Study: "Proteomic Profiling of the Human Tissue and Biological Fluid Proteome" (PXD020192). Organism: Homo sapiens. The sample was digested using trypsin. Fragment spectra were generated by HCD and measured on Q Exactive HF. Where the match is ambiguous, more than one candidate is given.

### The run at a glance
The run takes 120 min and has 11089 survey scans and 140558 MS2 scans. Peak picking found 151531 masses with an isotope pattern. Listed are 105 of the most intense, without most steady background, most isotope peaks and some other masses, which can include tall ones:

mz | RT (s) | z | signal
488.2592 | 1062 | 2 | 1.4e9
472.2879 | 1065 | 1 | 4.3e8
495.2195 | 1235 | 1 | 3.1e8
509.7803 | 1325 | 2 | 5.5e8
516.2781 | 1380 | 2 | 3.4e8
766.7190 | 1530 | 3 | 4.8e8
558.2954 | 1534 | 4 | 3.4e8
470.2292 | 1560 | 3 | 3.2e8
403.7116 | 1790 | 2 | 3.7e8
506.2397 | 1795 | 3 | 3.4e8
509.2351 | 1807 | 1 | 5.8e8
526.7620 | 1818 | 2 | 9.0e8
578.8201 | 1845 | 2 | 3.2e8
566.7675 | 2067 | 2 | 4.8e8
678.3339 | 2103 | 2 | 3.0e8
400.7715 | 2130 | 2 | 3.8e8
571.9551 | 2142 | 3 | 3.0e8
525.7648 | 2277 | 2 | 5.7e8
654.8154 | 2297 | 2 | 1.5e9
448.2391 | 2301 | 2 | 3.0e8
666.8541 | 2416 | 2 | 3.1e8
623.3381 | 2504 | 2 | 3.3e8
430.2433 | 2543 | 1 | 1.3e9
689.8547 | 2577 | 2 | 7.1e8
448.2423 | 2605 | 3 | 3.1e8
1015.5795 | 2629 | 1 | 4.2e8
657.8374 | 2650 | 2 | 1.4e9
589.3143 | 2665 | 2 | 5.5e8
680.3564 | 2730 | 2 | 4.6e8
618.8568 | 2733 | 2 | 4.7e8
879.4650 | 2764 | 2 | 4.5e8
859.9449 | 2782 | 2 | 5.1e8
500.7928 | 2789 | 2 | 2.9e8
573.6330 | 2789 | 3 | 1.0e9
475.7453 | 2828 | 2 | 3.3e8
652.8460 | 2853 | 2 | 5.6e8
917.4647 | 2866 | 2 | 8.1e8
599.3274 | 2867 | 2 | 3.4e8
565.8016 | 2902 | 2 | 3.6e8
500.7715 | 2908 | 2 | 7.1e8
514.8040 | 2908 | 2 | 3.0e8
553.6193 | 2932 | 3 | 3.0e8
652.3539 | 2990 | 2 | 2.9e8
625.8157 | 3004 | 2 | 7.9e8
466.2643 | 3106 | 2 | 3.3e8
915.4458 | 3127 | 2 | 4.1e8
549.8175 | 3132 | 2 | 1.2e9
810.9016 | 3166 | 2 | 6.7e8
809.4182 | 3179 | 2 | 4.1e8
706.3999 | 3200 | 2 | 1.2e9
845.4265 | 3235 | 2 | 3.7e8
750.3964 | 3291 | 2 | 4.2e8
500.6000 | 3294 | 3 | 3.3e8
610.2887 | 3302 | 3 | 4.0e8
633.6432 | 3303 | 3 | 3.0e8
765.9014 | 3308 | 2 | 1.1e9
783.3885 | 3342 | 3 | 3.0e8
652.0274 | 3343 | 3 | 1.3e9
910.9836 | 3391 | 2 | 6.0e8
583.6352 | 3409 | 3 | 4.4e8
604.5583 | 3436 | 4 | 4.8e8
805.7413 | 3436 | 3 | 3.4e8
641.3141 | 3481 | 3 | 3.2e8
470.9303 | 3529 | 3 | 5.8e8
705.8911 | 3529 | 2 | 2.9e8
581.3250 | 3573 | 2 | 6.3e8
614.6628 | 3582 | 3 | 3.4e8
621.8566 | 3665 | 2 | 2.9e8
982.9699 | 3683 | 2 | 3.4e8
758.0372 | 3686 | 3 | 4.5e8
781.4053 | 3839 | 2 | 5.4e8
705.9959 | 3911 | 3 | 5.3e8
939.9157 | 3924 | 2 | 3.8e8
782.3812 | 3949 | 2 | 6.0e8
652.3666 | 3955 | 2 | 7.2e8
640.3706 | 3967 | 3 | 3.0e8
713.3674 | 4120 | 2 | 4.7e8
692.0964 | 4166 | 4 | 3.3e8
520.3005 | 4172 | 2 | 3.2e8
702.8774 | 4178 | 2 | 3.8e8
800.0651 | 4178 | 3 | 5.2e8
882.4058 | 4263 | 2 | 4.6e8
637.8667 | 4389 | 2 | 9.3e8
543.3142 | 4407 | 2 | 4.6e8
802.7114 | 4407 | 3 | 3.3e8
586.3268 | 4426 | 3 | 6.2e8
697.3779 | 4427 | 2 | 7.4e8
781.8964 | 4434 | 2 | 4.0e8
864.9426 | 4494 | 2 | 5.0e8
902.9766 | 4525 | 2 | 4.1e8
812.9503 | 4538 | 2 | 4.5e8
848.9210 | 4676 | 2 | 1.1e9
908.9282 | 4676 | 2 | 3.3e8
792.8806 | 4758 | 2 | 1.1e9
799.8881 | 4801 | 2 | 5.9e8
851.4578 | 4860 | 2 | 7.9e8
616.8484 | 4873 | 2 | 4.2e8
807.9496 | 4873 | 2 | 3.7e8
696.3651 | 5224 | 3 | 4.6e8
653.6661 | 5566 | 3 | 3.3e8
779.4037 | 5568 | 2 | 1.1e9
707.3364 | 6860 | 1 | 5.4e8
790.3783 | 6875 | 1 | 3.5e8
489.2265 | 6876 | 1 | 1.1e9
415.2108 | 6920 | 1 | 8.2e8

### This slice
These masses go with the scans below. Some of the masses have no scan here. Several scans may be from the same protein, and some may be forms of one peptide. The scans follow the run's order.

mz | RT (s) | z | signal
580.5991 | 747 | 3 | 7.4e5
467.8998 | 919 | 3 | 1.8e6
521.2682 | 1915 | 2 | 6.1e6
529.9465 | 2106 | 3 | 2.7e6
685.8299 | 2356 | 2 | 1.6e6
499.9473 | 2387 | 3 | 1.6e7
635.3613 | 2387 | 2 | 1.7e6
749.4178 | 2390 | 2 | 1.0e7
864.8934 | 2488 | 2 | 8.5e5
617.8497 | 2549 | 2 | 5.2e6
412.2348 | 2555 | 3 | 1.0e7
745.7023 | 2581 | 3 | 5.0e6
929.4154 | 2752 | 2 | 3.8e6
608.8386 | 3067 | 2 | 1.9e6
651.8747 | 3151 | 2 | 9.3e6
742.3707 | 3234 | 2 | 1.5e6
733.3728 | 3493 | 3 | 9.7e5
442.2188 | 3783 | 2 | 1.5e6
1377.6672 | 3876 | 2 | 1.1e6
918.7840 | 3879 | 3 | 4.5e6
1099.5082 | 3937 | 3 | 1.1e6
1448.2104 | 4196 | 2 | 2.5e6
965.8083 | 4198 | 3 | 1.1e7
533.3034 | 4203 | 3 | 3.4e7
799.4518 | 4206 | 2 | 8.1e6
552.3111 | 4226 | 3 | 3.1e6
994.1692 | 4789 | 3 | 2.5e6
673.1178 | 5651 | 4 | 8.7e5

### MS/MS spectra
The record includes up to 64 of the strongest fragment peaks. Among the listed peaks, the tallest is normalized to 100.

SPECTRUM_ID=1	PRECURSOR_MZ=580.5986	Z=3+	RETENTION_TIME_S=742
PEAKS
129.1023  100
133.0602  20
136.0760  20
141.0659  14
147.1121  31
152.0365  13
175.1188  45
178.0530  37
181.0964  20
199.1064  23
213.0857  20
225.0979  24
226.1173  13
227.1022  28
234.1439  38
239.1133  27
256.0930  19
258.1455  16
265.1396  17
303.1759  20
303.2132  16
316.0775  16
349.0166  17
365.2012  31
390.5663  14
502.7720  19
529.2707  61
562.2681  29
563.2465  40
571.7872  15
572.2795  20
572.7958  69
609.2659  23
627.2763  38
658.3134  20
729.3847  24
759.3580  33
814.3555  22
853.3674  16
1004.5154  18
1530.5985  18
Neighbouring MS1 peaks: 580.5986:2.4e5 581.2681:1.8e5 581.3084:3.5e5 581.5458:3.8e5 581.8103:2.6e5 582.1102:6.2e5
Explained peaks:
y1 +R 175.1188
y2 +Q 303.1759
y4 +PE 529.2707
y4^2 265.1396
y5 +E 658.3134
y6 +T 759.3580
b2 +SH 225.0979
b6 627.2763
b8 +PE 853.3674
b6-H2O 609.2659
Peptide: SHATTEPEQTEPEQR [99%]
From: Microtubule-associated protein 1A (MAP1A, P78559)

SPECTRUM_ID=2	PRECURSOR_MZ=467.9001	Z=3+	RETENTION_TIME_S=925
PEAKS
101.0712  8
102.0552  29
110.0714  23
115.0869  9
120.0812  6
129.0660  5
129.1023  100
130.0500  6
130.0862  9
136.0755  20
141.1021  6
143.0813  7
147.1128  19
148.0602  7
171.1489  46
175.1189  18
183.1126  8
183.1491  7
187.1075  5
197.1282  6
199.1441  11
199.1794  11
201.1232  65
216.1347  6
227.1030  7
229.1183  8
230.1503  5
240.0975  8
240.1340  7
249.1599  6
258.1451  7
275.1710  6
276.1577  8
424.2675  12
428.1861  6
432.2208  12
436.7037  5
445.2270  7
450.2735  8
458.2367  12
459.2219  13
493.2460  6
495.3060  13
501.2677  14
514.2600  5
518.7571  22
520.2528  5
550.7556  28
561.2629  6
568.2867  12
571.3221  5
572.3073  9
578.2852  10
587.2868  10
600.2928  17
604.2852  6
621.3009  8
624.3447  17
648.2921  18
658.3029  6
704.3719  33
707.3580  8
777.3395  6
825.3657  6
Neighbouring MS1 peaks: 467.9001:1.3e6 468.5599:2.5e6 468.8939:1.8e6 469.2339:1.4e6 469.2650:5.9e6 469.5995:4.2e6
Explained peaks:
y1 +K 147.1128
y2 +Q 275.1710
y4 +PE 501.2677
y5 +A 572.3073
y10^2 587.2868
b2 +DL 229.1183
y1-H2O 129.1023
y1-NH3 130.0862
y2-NH3 258.1451
y9-NH3^2 514.2600
y10-H2O^2 578.2852
a2 201.1232
imm(Q) 101.0712
imm(E) 102.0552
Peptide: DLEQTDKAPEQK [85%]
From: Microtubule-associated protein 1A (MAP1A, P78559)

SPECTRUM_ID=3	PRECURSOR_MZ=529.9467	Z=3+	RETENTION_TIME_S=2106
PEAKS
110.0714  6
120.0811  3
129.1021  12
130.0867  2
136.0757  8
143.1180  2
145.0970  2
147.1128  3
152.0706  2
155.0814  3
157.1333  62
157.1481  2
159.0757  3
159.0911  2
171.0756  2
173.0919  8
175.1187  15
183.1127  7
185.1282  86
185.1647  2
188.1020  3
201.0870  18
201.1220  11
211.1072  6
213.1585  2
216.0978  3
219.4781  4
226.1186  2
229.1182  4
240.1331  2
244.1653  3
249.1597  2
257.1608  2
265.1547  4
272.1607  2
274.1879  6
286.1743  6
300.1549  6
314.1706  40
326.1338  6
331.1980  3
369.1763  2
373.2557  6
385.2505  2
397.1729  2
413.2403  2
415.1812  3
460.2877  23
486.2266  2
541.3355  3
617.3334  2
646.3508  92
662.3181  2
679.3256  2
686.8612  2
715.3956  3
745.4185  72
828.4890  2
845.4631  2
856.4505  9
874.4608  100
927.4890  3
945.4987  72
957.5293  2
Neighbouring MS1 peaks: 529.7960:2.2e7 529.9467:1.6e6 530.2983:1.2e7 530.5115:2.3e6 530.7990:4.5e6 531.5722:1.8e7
Explained peaks:
y1 +K 147.1128
y2 +P 244.1653
y3 +S 331.1980
y5 +PI 541.3355
y7 +SS 715.3956
y8 +L 828.4890
y9 +E 957.5293
y13^2 686.8612
b2 +NT 216.0978
y1-H2O 129.1021
y1-NH3 130.0867
y3-NH3 314.1706
a2 188.1020
Peptide: NTSAEKELSSPISPK [90%]
From: Microtubule-associated protein 1A (MAP1A, P78559)

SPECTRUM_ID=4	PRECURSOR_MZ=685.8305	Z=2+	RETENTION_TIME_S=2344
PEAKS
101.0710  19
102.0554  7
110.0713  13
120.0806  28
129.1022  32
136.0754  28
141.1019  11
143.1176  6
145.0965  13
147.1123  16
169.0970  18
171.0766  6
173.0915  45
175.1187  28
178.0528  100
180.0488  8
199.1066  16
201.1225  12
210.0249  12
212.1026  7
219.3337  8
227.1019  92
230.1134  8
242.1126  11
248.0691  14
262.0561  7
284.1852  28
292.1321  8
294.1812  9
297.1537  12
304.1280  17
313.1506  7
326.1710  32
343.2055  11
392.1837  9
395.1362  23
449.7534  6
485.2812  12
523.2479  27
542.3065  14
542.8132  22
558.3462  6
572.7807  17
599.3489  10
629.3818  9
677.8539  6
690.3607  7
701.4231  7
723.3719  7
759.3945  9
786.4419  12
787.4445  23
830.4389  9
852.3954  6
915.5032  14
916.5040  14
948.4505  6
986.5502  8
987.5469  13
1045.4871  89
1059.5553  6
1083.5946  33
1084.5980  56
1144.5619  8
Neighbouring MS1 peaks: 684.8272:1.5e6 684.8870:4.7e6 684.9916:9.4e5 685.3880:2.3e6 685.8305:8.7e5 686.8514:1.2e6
Explained peaks:
y1 +R 175.1187
y6 690.3607
y9 +PEE 1045.4871
y9^2 523.2479
y10 +V 1144.5619
y10^2 572.7807
b2 +PE 227.1019
b3 +V 326.1710
a2 199.1066
imm(Q) 101.0710
imm(E) 102.0554
Peptide: PEVPEEQGSKDR [75%]
From: Microtubule-associated protein 1A (MAP1A, P78559), if the peptide is right

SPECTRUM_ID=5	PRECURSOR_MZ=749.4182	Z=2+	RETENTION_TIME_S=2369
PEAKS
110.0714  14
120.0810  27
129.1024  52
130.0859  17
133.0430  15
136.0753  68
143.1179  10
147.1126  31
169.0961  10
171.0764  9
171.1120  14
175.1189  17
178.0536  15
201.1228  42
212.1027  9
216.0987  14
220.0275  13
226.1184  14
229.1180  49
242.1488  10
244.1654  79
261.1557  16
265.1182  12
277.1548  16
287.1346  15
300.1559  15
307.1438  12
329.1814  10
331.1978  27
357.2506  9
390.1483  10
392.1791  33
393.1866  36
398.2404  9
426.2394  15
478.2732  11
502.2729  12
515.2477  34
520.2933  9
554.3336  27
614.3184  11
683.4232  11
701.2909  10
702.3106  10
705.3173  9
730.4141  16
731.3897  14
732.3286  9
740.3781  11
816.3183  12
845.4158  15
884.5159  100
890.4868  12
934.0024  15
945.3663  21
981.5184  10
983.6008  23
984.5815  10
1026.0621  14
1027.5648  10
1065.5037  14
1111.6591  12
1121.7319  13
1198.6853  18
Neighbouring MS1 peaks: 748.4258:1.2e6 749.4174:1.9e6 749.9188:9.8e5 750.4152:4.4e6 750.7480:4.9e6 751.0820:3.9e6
Explained peaks:
y1 +K 147.1126
y3 +PS 331.1978
y8 884.5159
y9 +V 983.6008
y11 +GA 1111.6591
y12 +S 1198.6853
b2 +DL 229.1180
b3 +A 300.1559
b6 +SGA 515.2477
b7 +V 614.3184
y1-H2O 129.1024
y1-NH3 130.0859
a2 201.1228
internal ASG 216.0987
internal ASGA 287.1346
internal TNL 329.1814
internal PTNLK 554.3336
Peptide: DLASGAVPTNLKPSK [98%]
From: Microtubule-associated protein 1A (MAP1A, P78559)

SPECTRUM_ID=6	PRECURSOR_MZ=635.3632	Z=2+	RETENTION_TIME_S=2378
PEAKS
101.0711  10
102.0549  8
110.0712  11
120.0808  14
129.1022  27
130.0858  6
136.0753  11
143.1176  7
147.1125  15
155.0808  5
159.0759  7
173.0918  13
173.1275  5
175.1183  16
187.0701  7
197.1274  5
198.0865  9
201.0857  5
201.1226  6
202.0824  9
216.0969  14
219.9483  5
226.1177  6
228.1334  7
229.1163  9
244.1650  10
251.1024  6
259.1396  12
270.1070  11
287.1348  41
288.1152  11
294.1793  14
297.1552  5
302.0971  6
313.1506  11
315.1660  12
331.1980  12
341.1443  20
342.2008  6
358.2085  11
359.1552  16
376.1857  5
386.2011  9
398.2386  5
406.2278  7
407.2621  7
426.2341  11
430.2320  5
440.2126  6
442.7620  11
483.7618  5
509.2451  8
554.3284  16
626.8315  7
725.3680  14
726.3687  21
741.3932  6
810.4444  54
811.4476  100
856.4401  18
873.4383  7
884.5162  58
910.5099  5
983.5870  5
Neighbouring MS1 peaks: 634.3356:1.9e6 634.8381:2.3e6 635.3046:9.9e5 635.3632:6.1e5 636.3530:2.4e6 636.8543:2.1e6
Relative to scan 5, this peptide measures about 228.11 Da lighter. Shared peaks include that scan's y1, y3, y8 and y9. Shifted by that mass: scan 5's b6 to 287.1348 (b4 here), b7 to 386.2011 (b5 here).
Explained peaks:
y1 +K 147.1125
y3 +PS 331.1980
y8 884.5162
y8^2 442.7620
y9 +V 983.5870
b2 +AS 159.0759
b3 +G 216.0969
b4 +A 287.1348
b5 +V 386.2011
y1-H2O 129.1022
y1-NH3 130.0858
b3-H2O 198.0865
a4 259.1396
a5 358.2085
internal GAV 228.1334
internal PTN 313.1506
internal SGAV 315.1660
internal PTNL 426.2341
internal PTNLK 554.3284
Peptide: ASGAVPTNLKPSK [99%]
From: Microtubule-associated protein 1A (MAP1A, P78559)

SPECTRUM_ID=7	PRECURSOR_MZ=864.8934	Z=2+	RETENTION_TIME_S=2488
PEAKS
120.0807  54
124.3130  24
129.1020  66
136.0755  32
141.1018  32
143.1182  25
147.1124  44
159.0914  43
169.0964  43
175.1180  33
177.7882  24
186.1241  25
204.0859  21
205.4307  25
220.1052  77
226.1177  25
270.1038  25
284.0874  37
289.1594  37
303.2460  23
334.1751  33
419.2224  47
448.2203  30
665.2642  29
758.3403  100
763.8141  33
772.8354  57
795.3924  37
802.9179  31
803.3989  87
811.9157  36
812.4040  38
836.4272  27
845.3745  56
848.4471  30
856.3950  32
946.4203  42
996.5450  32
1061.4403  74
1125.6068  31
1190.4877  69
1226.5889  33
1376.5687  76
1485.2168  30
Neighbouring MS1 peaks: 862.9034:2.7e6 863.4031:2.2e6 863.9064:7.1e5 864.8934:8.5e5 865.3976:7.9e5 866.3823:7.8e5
Explained peaks:
y1 +R 175.1180
y2 +N 289.1594
y6 758.3403
y7 +S 845.3745
y8 +T 946.4203
y9 +D 1061.4403
y10 +E 1190.4877
y11 +W 1376.5687
y13^2 +PA 772.8354
imm(W) 159.0914
Peptide: LAPAWEDTSPEQDNR [99%]
From: Microtubule-associated protein 1A (MAP1A, P78559)

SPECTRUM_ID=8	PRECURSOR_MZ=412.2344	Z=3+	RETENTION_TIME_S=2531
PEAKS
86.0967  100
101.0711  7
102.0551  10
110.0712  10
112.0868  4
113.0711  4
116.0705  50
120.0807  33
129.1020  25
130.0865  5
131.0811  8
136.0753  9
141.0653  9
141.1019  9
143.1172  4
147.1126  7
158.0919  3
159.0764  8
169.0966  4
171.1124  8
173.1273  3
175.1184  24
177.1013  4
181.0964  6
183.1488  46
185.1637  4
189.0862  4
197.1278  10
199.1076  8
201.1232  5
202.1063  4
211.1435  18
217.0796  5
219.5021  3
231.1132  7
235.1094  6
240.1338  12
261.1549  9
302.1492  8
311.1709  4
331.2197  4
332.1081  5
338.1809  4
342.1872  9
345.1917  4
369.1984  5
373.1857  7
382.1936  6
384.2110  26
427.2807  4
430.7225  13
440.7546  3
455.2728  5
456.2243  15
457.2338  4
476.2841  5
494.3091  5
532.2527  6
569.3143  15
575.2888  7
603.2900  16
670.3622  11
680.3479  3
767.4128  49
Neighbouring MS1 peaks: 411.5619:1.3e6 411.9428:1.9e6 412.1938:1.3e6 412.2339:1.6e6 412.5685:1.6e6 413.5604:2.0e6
Explained peaks:
y1 +R 175.1184
y3 +GH 369.1984
y5 +IS 569.3143
y6 +T 670.3622
y7 +P 767.4128
y7^2 384.2110
y8^2 +L 440.7546
b2 +GT 159.0764
y1-NH3 158.0919
b2-H2O 141.0653
b3-H2O 240.1338
a2 131.0811
internal PT-CO 171.1124
internal TV-CO 173.1273
internal PT-H2O 181.0964
internal PL-CO 183.1488
internal VP 197.1278
internal PT 199.1076
internal TV 201.1232
internal PL 211.1435
imm(L/I) 86.0967
imm(H) 110.0712
imm(R-NH3) 112.0868
Peptide: GTVPLPTISGHR [99%]
From: Microtubule-associated protein 1A (MAP1A, P78559)

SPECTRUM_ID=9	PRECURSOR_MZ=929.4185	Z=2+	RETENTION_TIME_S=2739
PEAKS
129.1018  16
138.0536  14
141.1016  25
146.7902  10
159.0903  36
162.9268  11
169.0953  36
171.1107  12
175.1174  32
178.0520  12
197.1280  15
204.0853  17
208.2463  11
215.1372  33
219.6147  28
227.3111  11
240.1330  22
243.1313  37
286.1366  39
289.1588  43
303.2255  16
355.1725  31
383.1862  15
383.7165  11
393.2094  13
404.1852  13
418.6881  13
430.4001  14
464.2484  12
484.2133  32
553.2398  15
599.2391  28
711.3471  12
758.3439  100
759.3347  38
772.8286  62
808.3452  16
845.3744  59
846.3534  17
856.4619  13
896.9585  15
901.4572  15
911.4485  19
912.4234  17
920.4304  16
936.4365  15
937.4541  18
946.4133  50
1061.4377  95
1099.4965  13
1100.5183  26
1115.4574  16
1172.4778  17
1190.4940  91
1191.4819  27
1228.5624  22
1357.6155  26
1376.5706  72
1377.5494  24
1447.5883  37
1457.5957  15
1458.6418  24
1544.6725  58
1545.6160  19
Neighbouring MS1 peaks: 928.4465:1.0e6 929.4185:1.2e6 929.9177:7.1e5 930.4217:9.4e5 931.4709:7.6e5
Against scan 7, the neutral mass is about 129.05 Da heavier. The peaks in common include scan 7's y2, y6, y7, y8, y9, y10, y11 and y13^2.
Explained peaks:
y1 +R 175.1174
y2 +N 289.1588
y3 +D 404.1852
y6 +PEQ 758.3439
y7 +S 845.3744
y8 +T 946.4133
y9 +D 1061.4377
y10 +E 1190.4940
y11 +W 1376.5706
y12 +A 1447.5883
y13^2 +P 772.8286
y14^2 +A 808.3452
b2 +EL 243.1313
y10-H2O 1172.4778
b4-H2O 393.2094
b5-H2O 464.2484
a2 215.1372
internal AP-CO 141.1016
internal AP 169.0953
internal APA 240.1330
internal TSP 286.1366
internal PAW 355.1725
internal PAWE 484.2133
internal PAWED 599.2391
imm(W) 159.0903
Peptide: ELAPAWEDTSPEQDNR [99%]
From: Microtubule-associated protein 1A (MAP1A, P78559)

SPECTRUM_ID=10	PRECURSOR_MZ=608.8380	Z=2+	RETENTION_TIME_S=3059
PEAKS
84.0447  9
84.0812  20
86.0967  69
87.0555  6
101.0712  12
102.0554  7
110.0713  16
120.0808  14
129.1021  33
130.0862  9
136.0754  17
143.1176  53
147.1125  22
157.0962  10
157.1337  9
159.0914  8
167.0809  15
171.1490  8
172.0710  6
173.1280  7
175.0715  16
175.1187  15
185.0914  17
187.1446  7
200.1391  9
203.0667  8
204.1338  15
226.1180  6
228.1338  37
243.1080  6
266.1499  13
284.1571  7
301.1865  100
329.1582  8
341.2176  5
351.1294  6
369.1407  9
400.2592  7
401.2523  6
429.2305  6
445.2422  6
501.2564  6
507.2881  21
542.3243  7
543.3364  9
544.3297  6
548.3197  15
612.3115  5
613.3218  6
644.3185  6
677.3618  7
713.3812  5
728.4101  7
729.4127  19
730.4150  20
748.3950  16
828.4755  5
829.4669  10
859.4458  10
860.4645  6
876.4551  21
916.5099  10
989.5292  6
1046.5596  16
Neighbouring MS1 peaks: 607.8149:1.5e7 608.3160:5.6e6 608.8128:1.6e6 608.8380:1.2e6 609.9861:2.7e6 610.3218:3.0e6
Explained peaks:
y1 +R 175.1187
y4 +PLY 548.3197
y5 +E 677.3618
y6 +A 748.3950
y7 +Q 876.4551
y9 +GI 1046.5596
b2 +[+57.0215]-LG 228.1338
b3 +I 341.2176
a1 143.1176
a2 200.1391
imm(E-H2O) 84.0447
imm(L/I) 86.0967
imm(Q) 101.0712
imm(E) 102.0554
imm(Y) 136.0754
Peptide: [+57.0215]-LGIQAEPLYR [85%]
From: Microtubule-associated protein 1A (MAP1A, P78559)

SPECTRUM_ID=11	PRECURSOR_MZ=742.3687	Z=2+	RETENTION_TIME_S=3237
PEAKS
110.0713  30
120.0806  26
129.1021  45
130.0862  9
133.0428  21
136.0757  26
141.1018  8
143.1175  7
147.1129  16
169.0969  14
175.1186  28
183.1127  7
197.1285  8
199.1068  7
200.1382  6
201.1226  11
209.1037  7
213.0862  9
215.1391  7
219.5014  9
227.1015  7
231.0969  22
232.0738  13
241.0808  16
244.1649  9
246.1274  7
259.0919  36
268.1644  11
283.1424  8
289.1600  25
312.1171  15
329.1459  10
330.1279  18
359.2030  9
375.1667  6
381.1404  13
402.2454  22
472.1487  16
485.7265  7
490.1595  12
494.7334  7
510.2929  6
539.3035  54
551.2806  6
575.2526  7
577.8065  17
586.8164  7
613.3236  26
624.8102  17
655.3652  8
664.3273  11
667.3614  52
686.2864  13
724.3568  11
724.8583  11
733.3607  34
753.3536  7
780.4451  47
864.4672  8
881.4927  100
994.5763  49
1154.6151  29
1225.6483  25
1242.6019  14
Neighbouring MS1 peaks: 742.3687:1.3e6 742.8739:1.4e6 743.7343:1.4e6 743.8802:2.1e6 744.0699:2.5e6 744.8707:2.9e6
Explained peaks:
y1 +R 175.1186
y2 +N 289.1600
y3 +L 402.2454
y4 +H 539.3035
y5 +Q 667.3614
y6 +L 780.4451
y7 +T 881.4927
y8 +L 994.5763
y9 +C[+57.0215] 1154.6151
y9^2 577.8065
y10 +A 1225.6483
y10^2 613.3236
b2 +EE 259.0919
b3 +A 330.1279
b4 +C[+57.0215] 490.1595
y7-NH3 864.4672
b2-H2O 241.0808
b3-H2O 312.1171
b4-H2O 472.1487
b6-H2O 686.2864
a2 231.0969
precursor-H2O^2 733.3607
internal LT-H2O 197.1285
internal LT 215.1391
internal AC[+57.0215] 232.0738
internal C[+57.0215]LT 375.1667
imm(H) 110.0713
imm(C(cam)) 133.0428
Peptide: EEAC[+57.0215]LTLQHLNR [99%]
From: Microtubule-associated protein 1A (MAP1A, P78559)

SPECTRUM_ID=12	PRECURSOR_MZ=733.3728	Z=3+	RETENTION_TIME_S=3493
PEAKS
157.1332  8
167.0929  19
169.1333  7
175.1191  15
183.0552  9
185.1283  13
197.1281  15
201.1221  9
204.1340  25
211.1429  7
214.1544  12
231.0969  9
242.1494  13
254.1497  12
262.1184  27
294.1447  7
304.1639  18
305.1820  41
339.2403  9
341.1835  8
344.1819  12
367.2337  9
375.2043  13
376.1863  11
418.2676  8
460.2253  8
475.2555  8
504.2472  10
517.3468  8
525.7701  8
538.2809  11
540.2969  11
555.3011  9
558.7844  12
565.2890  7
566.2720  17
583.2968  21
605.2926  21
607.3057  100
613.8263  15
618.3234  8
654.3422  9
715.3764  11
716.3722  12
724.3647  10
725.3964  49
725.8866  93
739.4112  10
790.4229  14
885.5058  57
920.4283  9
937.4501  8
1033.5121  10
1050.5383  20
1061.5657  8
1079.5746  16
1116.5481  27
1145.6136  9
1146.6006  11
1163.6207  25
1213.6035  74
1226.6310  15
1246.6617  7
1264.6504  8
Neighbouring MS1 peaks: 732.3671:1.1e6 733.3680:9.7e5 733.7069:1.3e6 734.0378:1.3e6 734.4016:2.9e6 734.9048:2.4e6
Explained peaks:
y1 +R 175.1191
y4 +KLT 517.3468
y9 1116.5481
y9^2 558.7844
y10 +P 1213.6035
y10^2 607.3057
y14^2 790.4229
a2 304.1639
a3 375.2043
internal PVG 254.1497
internal SPVG 341.1835
internal PVGL 367.2337
Peptide: W[+31.9898]LAESPVGLPPEEEDKLTR [35%]
From: Microtubule-associated protein 1A (MAP1A, P78559), if the peptide is right

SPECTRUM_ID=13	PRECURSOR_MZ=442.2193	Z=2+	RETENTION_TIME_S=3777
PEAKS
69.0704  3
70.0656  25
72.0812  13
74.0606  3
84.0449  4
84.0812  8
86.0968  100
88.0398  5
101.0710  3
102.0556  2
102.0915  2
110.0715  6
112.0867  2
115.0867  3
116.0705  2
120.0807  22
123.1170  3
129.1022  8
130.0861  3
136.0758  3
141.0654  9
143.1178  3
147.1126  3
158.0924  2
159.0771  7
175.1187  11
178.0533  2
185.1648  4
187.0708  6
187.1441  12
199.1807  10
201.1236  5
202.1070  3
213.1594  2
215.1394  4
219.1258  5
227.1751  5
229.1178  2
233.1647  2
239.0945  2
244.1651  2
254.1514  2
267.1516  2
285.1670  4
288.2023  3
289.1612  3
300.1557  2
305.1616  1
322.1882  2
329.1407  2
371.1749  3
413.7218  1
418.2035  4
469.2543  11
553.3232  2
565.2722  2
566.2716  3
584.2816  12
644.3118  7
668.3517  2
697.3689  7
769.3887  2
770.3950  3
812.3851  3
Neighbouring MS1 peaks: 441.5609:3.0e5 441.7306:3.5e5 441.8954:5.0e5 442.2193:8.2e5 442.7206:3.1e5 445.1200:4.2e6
Explained peaks:
y1 +R 175.1187
y2 +F 322.1882
y3 +F 469.2543
y4 +D 584.2816
y5 +L 697.3689
y6 +D 812.3851
b2 +AD 187.0708
b3 +L 300.1557
y1-NH3 158.0924
y2-NH3 305.1616
y4-H2O 566.2716
a2 159.0771
internal DL-CO 201.1236
internal DL 229.1178
imm(L/I) 86.0968
imm(D) 88.0398
imm(R-NH3) 112.0867
imm(F) 120.0807
Peptide: ADLDFFR [99%]
From: Microtubule-associated protein 1A (MAP1A, P78559)

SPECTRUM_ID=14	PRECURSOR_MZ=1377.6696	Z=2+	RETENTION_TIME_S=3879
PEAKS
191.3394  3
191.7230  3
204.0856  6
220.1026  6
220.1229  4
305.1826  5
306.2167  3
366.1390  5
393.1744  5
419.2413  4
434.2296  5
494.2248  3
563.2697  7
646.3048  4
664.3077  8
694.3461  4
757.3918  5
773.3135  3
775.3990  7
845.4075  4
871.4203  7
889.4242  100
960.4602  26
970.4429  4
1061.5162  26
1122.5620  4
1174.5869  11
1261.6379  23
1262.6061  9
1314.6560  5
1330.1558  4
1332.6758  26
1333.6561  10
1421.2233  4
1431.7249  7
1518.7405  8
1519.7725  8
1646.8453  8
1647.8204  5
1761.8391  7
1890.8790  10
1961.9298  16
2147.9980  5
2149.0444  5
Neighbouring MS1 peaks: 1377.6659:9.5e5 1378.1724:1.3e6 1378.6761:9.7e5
Explained peaks:
y3 +TGK 305.1826
y4 +E 434.2296
y5 +E 563.2697
y6 +T 664.3077
y8 +PQ 889.4242
y9 +A 960.4602
y10 +T 1061.5162
y11 +L 1174.5869
y12 +S 1261.6379
y13 +A 1332.6758
y14 +V 1431.7249
y15 +S 1518.7405
y16 +Q 1646.8453
y17 +D 1761.8391
y18 +E 1890.8790
y19 +A 1961.9298
y21 +SV 2147.9980
b7 694.3461
y6-H2O 646.3048
y8-H2O 871.4203
y13-H2O 1314.6560
b8-H2O 775.3990
internal SSFA 393.1744
Peptide: LSSFATSVAEDQSVASLTAPQTEETGK [99%]
From: Microtubule-associated protein 1A (MAP1A, P78559)

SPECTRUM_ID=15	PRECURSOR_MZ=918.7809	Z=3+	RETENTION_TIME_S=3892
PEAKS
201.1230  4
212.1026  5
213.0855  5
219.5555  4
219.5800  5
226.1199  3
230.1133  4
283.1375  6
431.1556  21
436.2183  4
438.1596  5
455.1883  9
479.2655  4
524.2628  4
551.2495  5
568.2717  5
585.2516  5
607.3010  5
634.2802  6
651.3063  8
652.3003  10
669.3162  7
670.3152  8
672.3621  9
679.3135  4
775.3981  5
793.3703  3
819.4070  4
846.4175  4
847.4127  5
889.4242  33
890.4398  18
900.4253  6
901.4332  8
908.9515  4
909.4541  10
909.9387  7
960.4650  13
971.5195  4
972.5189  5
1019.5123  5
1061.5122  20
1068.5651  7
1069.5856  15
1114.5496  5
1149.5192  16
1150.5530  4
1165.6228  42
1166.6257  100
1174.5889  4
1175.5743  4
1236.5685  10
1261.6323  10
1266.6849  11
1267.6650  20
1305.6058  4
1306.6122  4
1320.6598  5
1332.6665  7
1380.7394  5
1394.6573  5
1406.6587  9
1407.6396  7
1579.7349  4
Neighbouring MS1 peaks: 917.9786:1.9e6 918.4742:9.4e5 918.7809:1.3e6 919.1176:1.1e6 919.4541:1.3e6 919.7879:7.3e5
The same neutral mass as scan 14, at another charge and at about the same time. The peaks in common include that scan's y8, y9, y10, y11, y12 and y13.
Explained peaks:
y8 889.4242
y9 +A 960.4650
y10 +T 1061.5122
y11 +L 1174.5889
y12 +S 1261.6323
y13 +A 1332.6665
b2 +LS 201.1230
b6 607.3010
b12 1236.5685
y8-H2O^2 436.2183
b8-H2O 775.3981
b13-H2O 1305.6058
b13-H2O+i 1306.6122
Peptide: LSSFATSVAEDQSVASLTAPQTEETGK [90%]
From: Microtubule-associated protein 1A (MAP1A, P78559)
Further peaks fit a co-eluting peptide: DGPNALTPPPTTPEWIK, 2+, precursor 917.47. Ions: b5 455.1883, b6 568.2717, b7 669.3162, y8 971.5195, y9 1068.5651, y10 1165.6228

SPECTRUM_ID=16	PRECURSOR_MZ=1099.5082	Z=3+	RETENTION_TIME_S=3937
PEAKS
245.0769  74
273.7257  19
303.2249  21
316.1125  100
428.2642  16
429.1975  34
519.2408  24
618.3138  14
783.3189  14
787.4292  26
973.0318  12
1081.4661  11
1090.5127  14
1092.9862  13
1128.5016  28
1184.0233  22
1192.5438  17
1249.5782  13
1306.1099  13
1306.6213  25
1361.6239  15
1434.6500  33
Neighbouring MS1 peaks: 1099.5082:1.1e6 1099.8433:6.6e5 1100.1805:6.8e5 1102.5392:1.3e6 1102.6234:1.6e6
Explained peaks:
y4 519.2408
y5 +V 618.3138
y18^2 1092.9862
y19^2 +A 1128.5016
y20^2 +Q 1192.5438
y22^2 +NI 1306.1099
y24^2 +EQ 1434.6500
b2 +DE 245.0769
b3 +A 316.1125
b4 +L 429.1975
y20-NH3^2 1184.0233
y23-NH3^2 1361.6239
b7-NH3 783.3189
y22^2+i 1306.6213
Peptide: DEALEQNIQALEEN[+0.9840]HQTQEQESLVQEDK [45%]; DEALEQNIQALEENHQTQ[+0.9840]EQESLVQEDK [15%]; DEALEQNIQALEENHQTQEQ[+0.9840]ESLVQEDK [15%]; DEALEQNIQALEENHQ[+0.9840]TQEQESLVQEDK [10%]
The peaks do not settle the modification site.
From: Microtubule-associated protein 1A (MAP1A, P78559), if the peptide is right

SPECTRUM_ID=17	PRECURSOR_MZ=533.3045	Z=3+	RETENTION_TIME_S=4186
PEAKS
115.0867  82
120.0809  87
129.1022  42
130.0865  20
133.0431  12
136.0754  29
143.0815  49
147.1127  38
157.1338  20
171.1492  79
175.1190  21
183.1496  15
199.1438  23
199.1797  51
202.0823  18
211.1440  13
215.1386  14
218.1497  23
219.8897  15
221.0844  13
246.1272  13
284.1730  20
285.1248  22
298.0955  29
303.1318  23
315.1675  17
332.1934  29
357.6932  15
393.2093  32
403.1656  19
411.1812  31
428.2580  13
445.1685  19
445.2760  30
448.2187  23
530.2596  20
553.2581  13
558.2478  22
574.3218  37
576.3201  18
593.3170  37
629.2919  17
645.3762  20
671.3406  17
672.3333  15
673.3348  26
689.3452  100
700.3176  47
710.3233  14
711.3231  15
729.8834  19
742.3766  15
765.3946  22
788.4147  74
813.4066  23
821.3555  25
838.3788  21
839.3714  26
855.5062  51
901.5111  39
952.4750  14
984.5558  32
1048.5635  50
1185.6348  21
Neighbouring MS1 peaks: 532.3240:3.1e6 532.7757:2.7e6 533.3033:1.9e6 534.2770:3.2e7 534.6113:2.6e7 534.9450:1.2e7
Explained peaks:
y1 +K 147.1127
y2 +H 284.1730
y5 +TLF 645.3762
y7 +PL 855.5062
y7^2 428.2580
y8 +E 984.5558
b2 +VV 199.1438
y1-H2O 129.1022
y1-NH3 130.0865
a2 171.1492
internal SNT 303.1318
imm(F) 120.0809
Peptide: VVSNTIEPLTLFHK [90%]
From: Microtubule-associated protein 1A (MAP1A, P78559)
Further peaks fit a co-eluting peptide: AALC[+57.0215]HFIVDELNAK, 3+, precursor 534.28. Ions: b2 143.0815, y2 218.1497, y3 332.1934, y4 445.2760, b5 553.2581, y5 574.3218, y6 689.3452, y7 788.4147, b7 813.4066, y9 1048.5635

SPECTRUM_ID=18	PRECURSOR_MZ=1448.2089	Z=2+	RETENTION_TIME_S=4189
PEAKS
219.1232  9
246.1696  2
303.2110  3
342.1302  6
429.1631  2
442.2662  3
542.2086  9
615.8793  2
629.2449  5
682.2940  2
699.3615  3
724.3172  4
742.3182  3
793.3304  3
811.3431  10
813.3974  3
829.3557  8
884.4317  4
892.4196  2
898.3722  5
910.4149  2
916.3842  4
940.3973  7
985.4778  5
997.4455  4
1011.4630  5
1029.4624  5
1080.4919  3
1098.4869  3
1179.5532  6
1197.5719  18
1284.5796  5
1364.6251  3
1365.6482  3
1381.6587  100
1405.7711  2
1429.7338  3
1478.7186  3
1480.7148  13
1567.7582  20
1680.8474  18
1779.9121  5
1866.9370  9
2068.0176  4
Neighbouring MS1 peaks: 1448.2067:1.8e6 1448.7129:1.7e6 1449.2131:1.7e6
Explained peaks:
y4 442.2662
y6 +QE 699.3615
y7 +N 813.3974
y8 +A 884.4317
y9 +T 985.4778
y11 +PD 1197.5719
y13 +PS 1381.6587
y14 +V 1480.7148
y15 +S 1567.7582
y16 +L 1680.8474
y17 +V 1779.9121
y18 +S 1866.9370
b8 829.3557
b9 +S 916.3842
b10 +L 1029.4624
y11-H2O 1179.5532
y13-NH3 1364.6251
b7-H2O 682.2940
b8-H2O 811.3431
b9-H2O 898.3722
b10-H2O 1011.4630
b11-H2O 1098.4869
internal PED 342.1302
internal SPED 429.1631
internal PEDAE 542.2086
Peptide: SLSPEDAESLSVLSVPSPDTANQEPTPK [99%]
From: Microtubule-associated protein 1A (MAP1A, P78559)

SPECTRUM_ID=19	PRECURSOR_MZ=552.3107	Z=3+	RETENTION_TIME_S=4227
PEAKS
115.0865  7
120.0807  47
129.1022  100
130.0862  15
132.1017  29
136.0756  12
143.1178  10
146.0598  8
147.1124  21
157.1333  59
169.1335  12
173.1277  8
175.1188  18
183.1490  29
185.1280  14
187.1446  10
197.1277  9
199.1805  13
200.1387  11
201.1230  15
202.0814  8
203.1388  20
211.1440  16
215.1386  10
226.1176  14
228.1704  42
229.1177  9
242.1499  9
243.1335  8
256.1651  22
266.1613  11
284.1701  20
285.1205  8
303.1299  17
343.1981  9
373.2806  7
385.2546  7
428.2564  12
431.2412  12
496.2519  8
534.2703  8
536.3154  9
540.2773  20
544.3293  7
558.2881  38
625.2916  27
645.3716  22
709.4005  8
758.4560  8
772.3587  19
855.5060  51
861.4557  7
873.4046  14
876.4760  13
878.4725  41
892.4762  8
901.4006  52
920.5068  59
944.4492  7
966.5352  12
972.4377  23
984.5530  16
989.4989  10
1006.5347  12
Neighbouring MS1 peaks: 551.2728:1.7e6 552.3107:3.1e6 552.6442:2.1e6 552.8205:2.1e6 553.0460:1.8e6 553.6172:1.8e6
Relative to scan 17, the neutral mass is about 57.02 Da heavier. The peaks in common include that scan's y1, y2, y5, y7, y7^2 and y8. Shifted by that mass: that scan's b2 to 256.1651.
Explained peaks:
y1 +K 147.1124
y2 +H 284.1701
y3 +F 431.2412
y4 +L 544.3293
y5 +T 645.3716
y6 +L 758.4560
y7 +P 855.5060
y7^2 428.2564
y8 +E 984.5530
b2 +[+57.0215]-VV 256.1651
b3 +S 343.1981
b5 +NT 558.2881
y1-NH3 130.0862
y2-H2O 266.1613
y8-H2O 966.5352
b5-H2O 540.2773
a1 129.1022
a2 228.1704
internal SNT-H2O 285.1205
internal SNT 303.1299
internal PLTLFH 709.4005
imm(F) 120.0807
Peptide: [+57.0215]-VVSNTIEPLTLFHK [75%]
From: Microtubule-associated protein 1A (MAP1A, P78559), if the peptide is right

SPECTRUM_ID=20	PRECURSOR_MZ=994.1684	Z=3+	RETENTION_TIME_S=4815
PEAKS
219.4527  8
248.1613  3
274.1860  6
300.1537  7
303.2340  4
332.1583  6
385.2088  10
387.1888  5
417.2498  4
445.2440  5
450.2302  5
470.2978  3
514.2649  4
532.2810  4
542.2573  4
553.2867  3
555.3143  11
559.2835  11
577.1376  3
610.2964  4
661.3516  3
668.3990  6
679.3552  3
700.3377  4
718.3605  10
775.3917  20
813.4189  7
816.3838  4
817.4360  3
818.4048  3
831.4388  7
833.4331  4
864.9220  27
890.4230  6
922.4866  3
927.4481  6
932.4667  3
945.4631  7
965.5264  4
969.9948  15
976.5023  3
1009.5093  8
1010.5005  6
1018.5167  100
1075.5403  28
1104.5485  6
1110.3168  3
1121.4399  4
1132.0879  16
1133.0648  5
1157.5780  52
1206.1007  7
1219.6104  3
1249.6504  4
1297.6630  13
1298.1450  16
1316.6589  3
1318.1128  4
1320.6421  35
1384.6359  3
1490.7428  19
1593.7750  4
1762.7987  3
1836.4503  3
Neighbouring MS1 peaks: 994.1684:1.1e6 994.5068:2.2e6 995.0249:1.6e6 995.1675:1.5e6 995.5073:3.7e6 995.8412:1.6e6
Explained peaks:
y2 +VR 274.1860
y4 +EE 532.2810
y7 +LST 833.4331
y9 +RD 1104.5485
y10 +D 1219.6104
y10^2 610.2964
y14^2 816.3838
y15^2 +P 864.9220
y17^2 +PL 969.9948
y18^2 +P 1018.5167
y19^2 +N 1075.5403
y20^2 +L 1132.0879
y23^2 +PSF 1297.6630
b3 +GEL 300.1537
b4 +S 387.1888
b8 831.4388
b9 +N 945.4631
y4-H2O 514.2649
y18-H2O^2 1009.5093
b7-H2O 700.3377
b8-H2O 813.4189
b9-H2O 927.4481
precursor^2 1490.7428
internal PSF 332.1583
internal LSPS 385.2088
internal PSFL 445.2440
internal PSFLN 559.2835
Peptide: GELSPSFLNPPLPPSIDDRDLSTEEVR [99%]
From: Microtubule-associated protein 1A (MAP1A, P78559)

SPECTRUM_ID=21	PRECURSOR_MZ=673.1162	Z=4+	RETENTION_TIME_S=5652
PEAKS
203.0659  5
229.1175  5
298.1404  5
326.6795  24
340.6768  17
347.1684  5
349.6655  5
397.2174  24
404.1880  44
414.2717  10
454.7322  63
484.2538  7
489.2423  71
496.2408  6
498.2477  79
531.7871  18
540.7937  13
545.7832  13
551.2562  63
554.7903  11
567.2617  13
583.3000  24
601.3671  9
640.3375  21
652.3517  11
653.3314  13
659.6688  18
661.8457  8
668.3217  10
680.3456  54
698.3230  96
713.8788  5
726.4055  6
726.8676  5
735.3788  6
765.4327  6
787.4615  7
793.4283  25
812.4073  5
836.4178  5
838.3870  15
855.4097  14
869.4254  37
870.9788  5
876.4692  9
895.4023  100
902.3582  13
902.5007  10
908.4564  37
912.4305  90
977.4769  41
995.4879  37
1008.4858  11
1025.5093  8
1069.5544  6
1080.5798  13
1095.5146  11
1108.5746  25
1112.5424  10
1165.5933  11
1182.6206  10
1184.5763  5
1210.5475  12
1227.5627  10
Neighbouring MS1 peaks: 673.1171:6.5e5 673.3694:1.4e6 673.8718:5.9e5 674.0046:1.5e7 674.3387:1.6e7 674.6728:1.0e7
Explained peaks:
y4 414.2717
y15^2 870.9788
b7 668.3217
b9 +PA 836.4178
b5-H2O 496.2408
Peptide: SPESLPGPALEDIAIKWEDKVPGLK [60%]
From: Microtubule-associated protein 1A (MAP1A, P78559), if the peptide is right

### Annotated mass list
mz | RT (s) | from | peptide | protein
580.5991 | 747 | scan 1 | SHATTEPEQTEPEQR | MAP1A
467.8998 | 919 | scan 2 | DLEQTDKAPEQK | MAP1A
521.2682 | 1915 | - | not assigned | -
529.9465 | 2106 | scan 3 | NTSAEKELSSPISPK | MAP1A
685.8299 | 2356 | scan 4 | PEVPEEQGSKDR (uncertain) | MAP1A, if the peptide is right
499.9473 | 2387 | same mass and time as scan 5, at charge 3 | DLASGAVPTNLKPSK | MAP1A
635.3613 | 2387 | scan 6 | ASGAVPTNLKPSK | MAP1A
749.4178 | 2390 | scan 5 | DLASGAVPTNLKPSK | MAP1A
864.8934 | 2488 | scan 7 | LAPAWEDTSPEQDNR | MAP1A
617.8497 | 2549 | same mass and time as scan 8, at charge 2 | GTVPLPTISGHR | MAP1A
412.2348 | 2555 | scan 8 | GTVPLPTISGHR | MAP1A
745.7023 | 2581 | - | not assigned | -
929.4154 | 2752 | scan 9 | ELAPAWEDTSPEQDNR | MAP1A
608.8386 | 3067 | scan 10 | [+57.0215]-LGIQAEPLYR | MAP1A
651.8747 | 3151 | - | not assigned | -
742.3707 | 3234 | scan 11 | EEAC[+57.0215]LTLQHLNR | MAP1A
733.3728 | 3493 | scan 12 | W[+31.9898]LAESPVGLPPEEEDKLTR (only a guess) | MAP1A, if the peptide is right
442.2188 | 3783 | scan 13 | ADLDFFR | MAP1A
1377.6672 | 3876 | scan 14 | LSSFATSVAEDQSVASLTAPQTEETGK | MAP1A
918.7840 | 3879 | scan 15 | LSSFATSVAEDQSVASLTAPQTEETGK | MAP1A
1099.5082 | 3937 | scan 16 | DEALEQNIQALEEN[+0.9840]HQTQEQESLVQEDK (only a guess) | MAP1A, if the peptide is right
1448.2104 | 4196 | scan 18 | SLSPEDAESLSVLSVPSPDTANQEPTPK | MAP1A
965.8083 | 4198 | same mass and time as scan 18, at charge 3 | SLSPEDAESLSVLSVPSPDTANQEPTPK | MAP1A
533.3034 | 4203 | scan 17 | VVSNTIEPLTLFHK | MAP1A
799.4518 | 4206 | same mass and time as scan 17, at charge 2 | VVSNTIEPLTLFHK | MAP1A
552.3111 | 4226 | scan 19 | [+57.0215]-VVSNTIEPLTLFHK (uncertain) | MAP1A, if the peptide is right
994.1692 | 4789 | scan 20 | GELSPSFLNPPLPPSIDDRDLSTEEVR | MAP1A
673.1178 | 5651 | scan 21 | SPESLPGPALEDIAIKWEDKVPGLK (uncertain) | MAP1A, if the peptide is right

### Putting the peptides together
- Scans 1, 2, 3, 5, 6, 7, 8, 9, 10, 11, 13, 14, 15, 17, 18 and 20: 15 peptides of Microtubule-associated protein 1A (MAP1A, P78559). These scans cover residues 157-192, 298-312, 510-521, 838-864, 1144-1171, 1522-1533, 1666-1681, 1940-1954, 2010-2024, 2446-2472 and 2707-2713 of its 2803 residues. Scans 4, 12, 16, 19 and 21 may belong here too.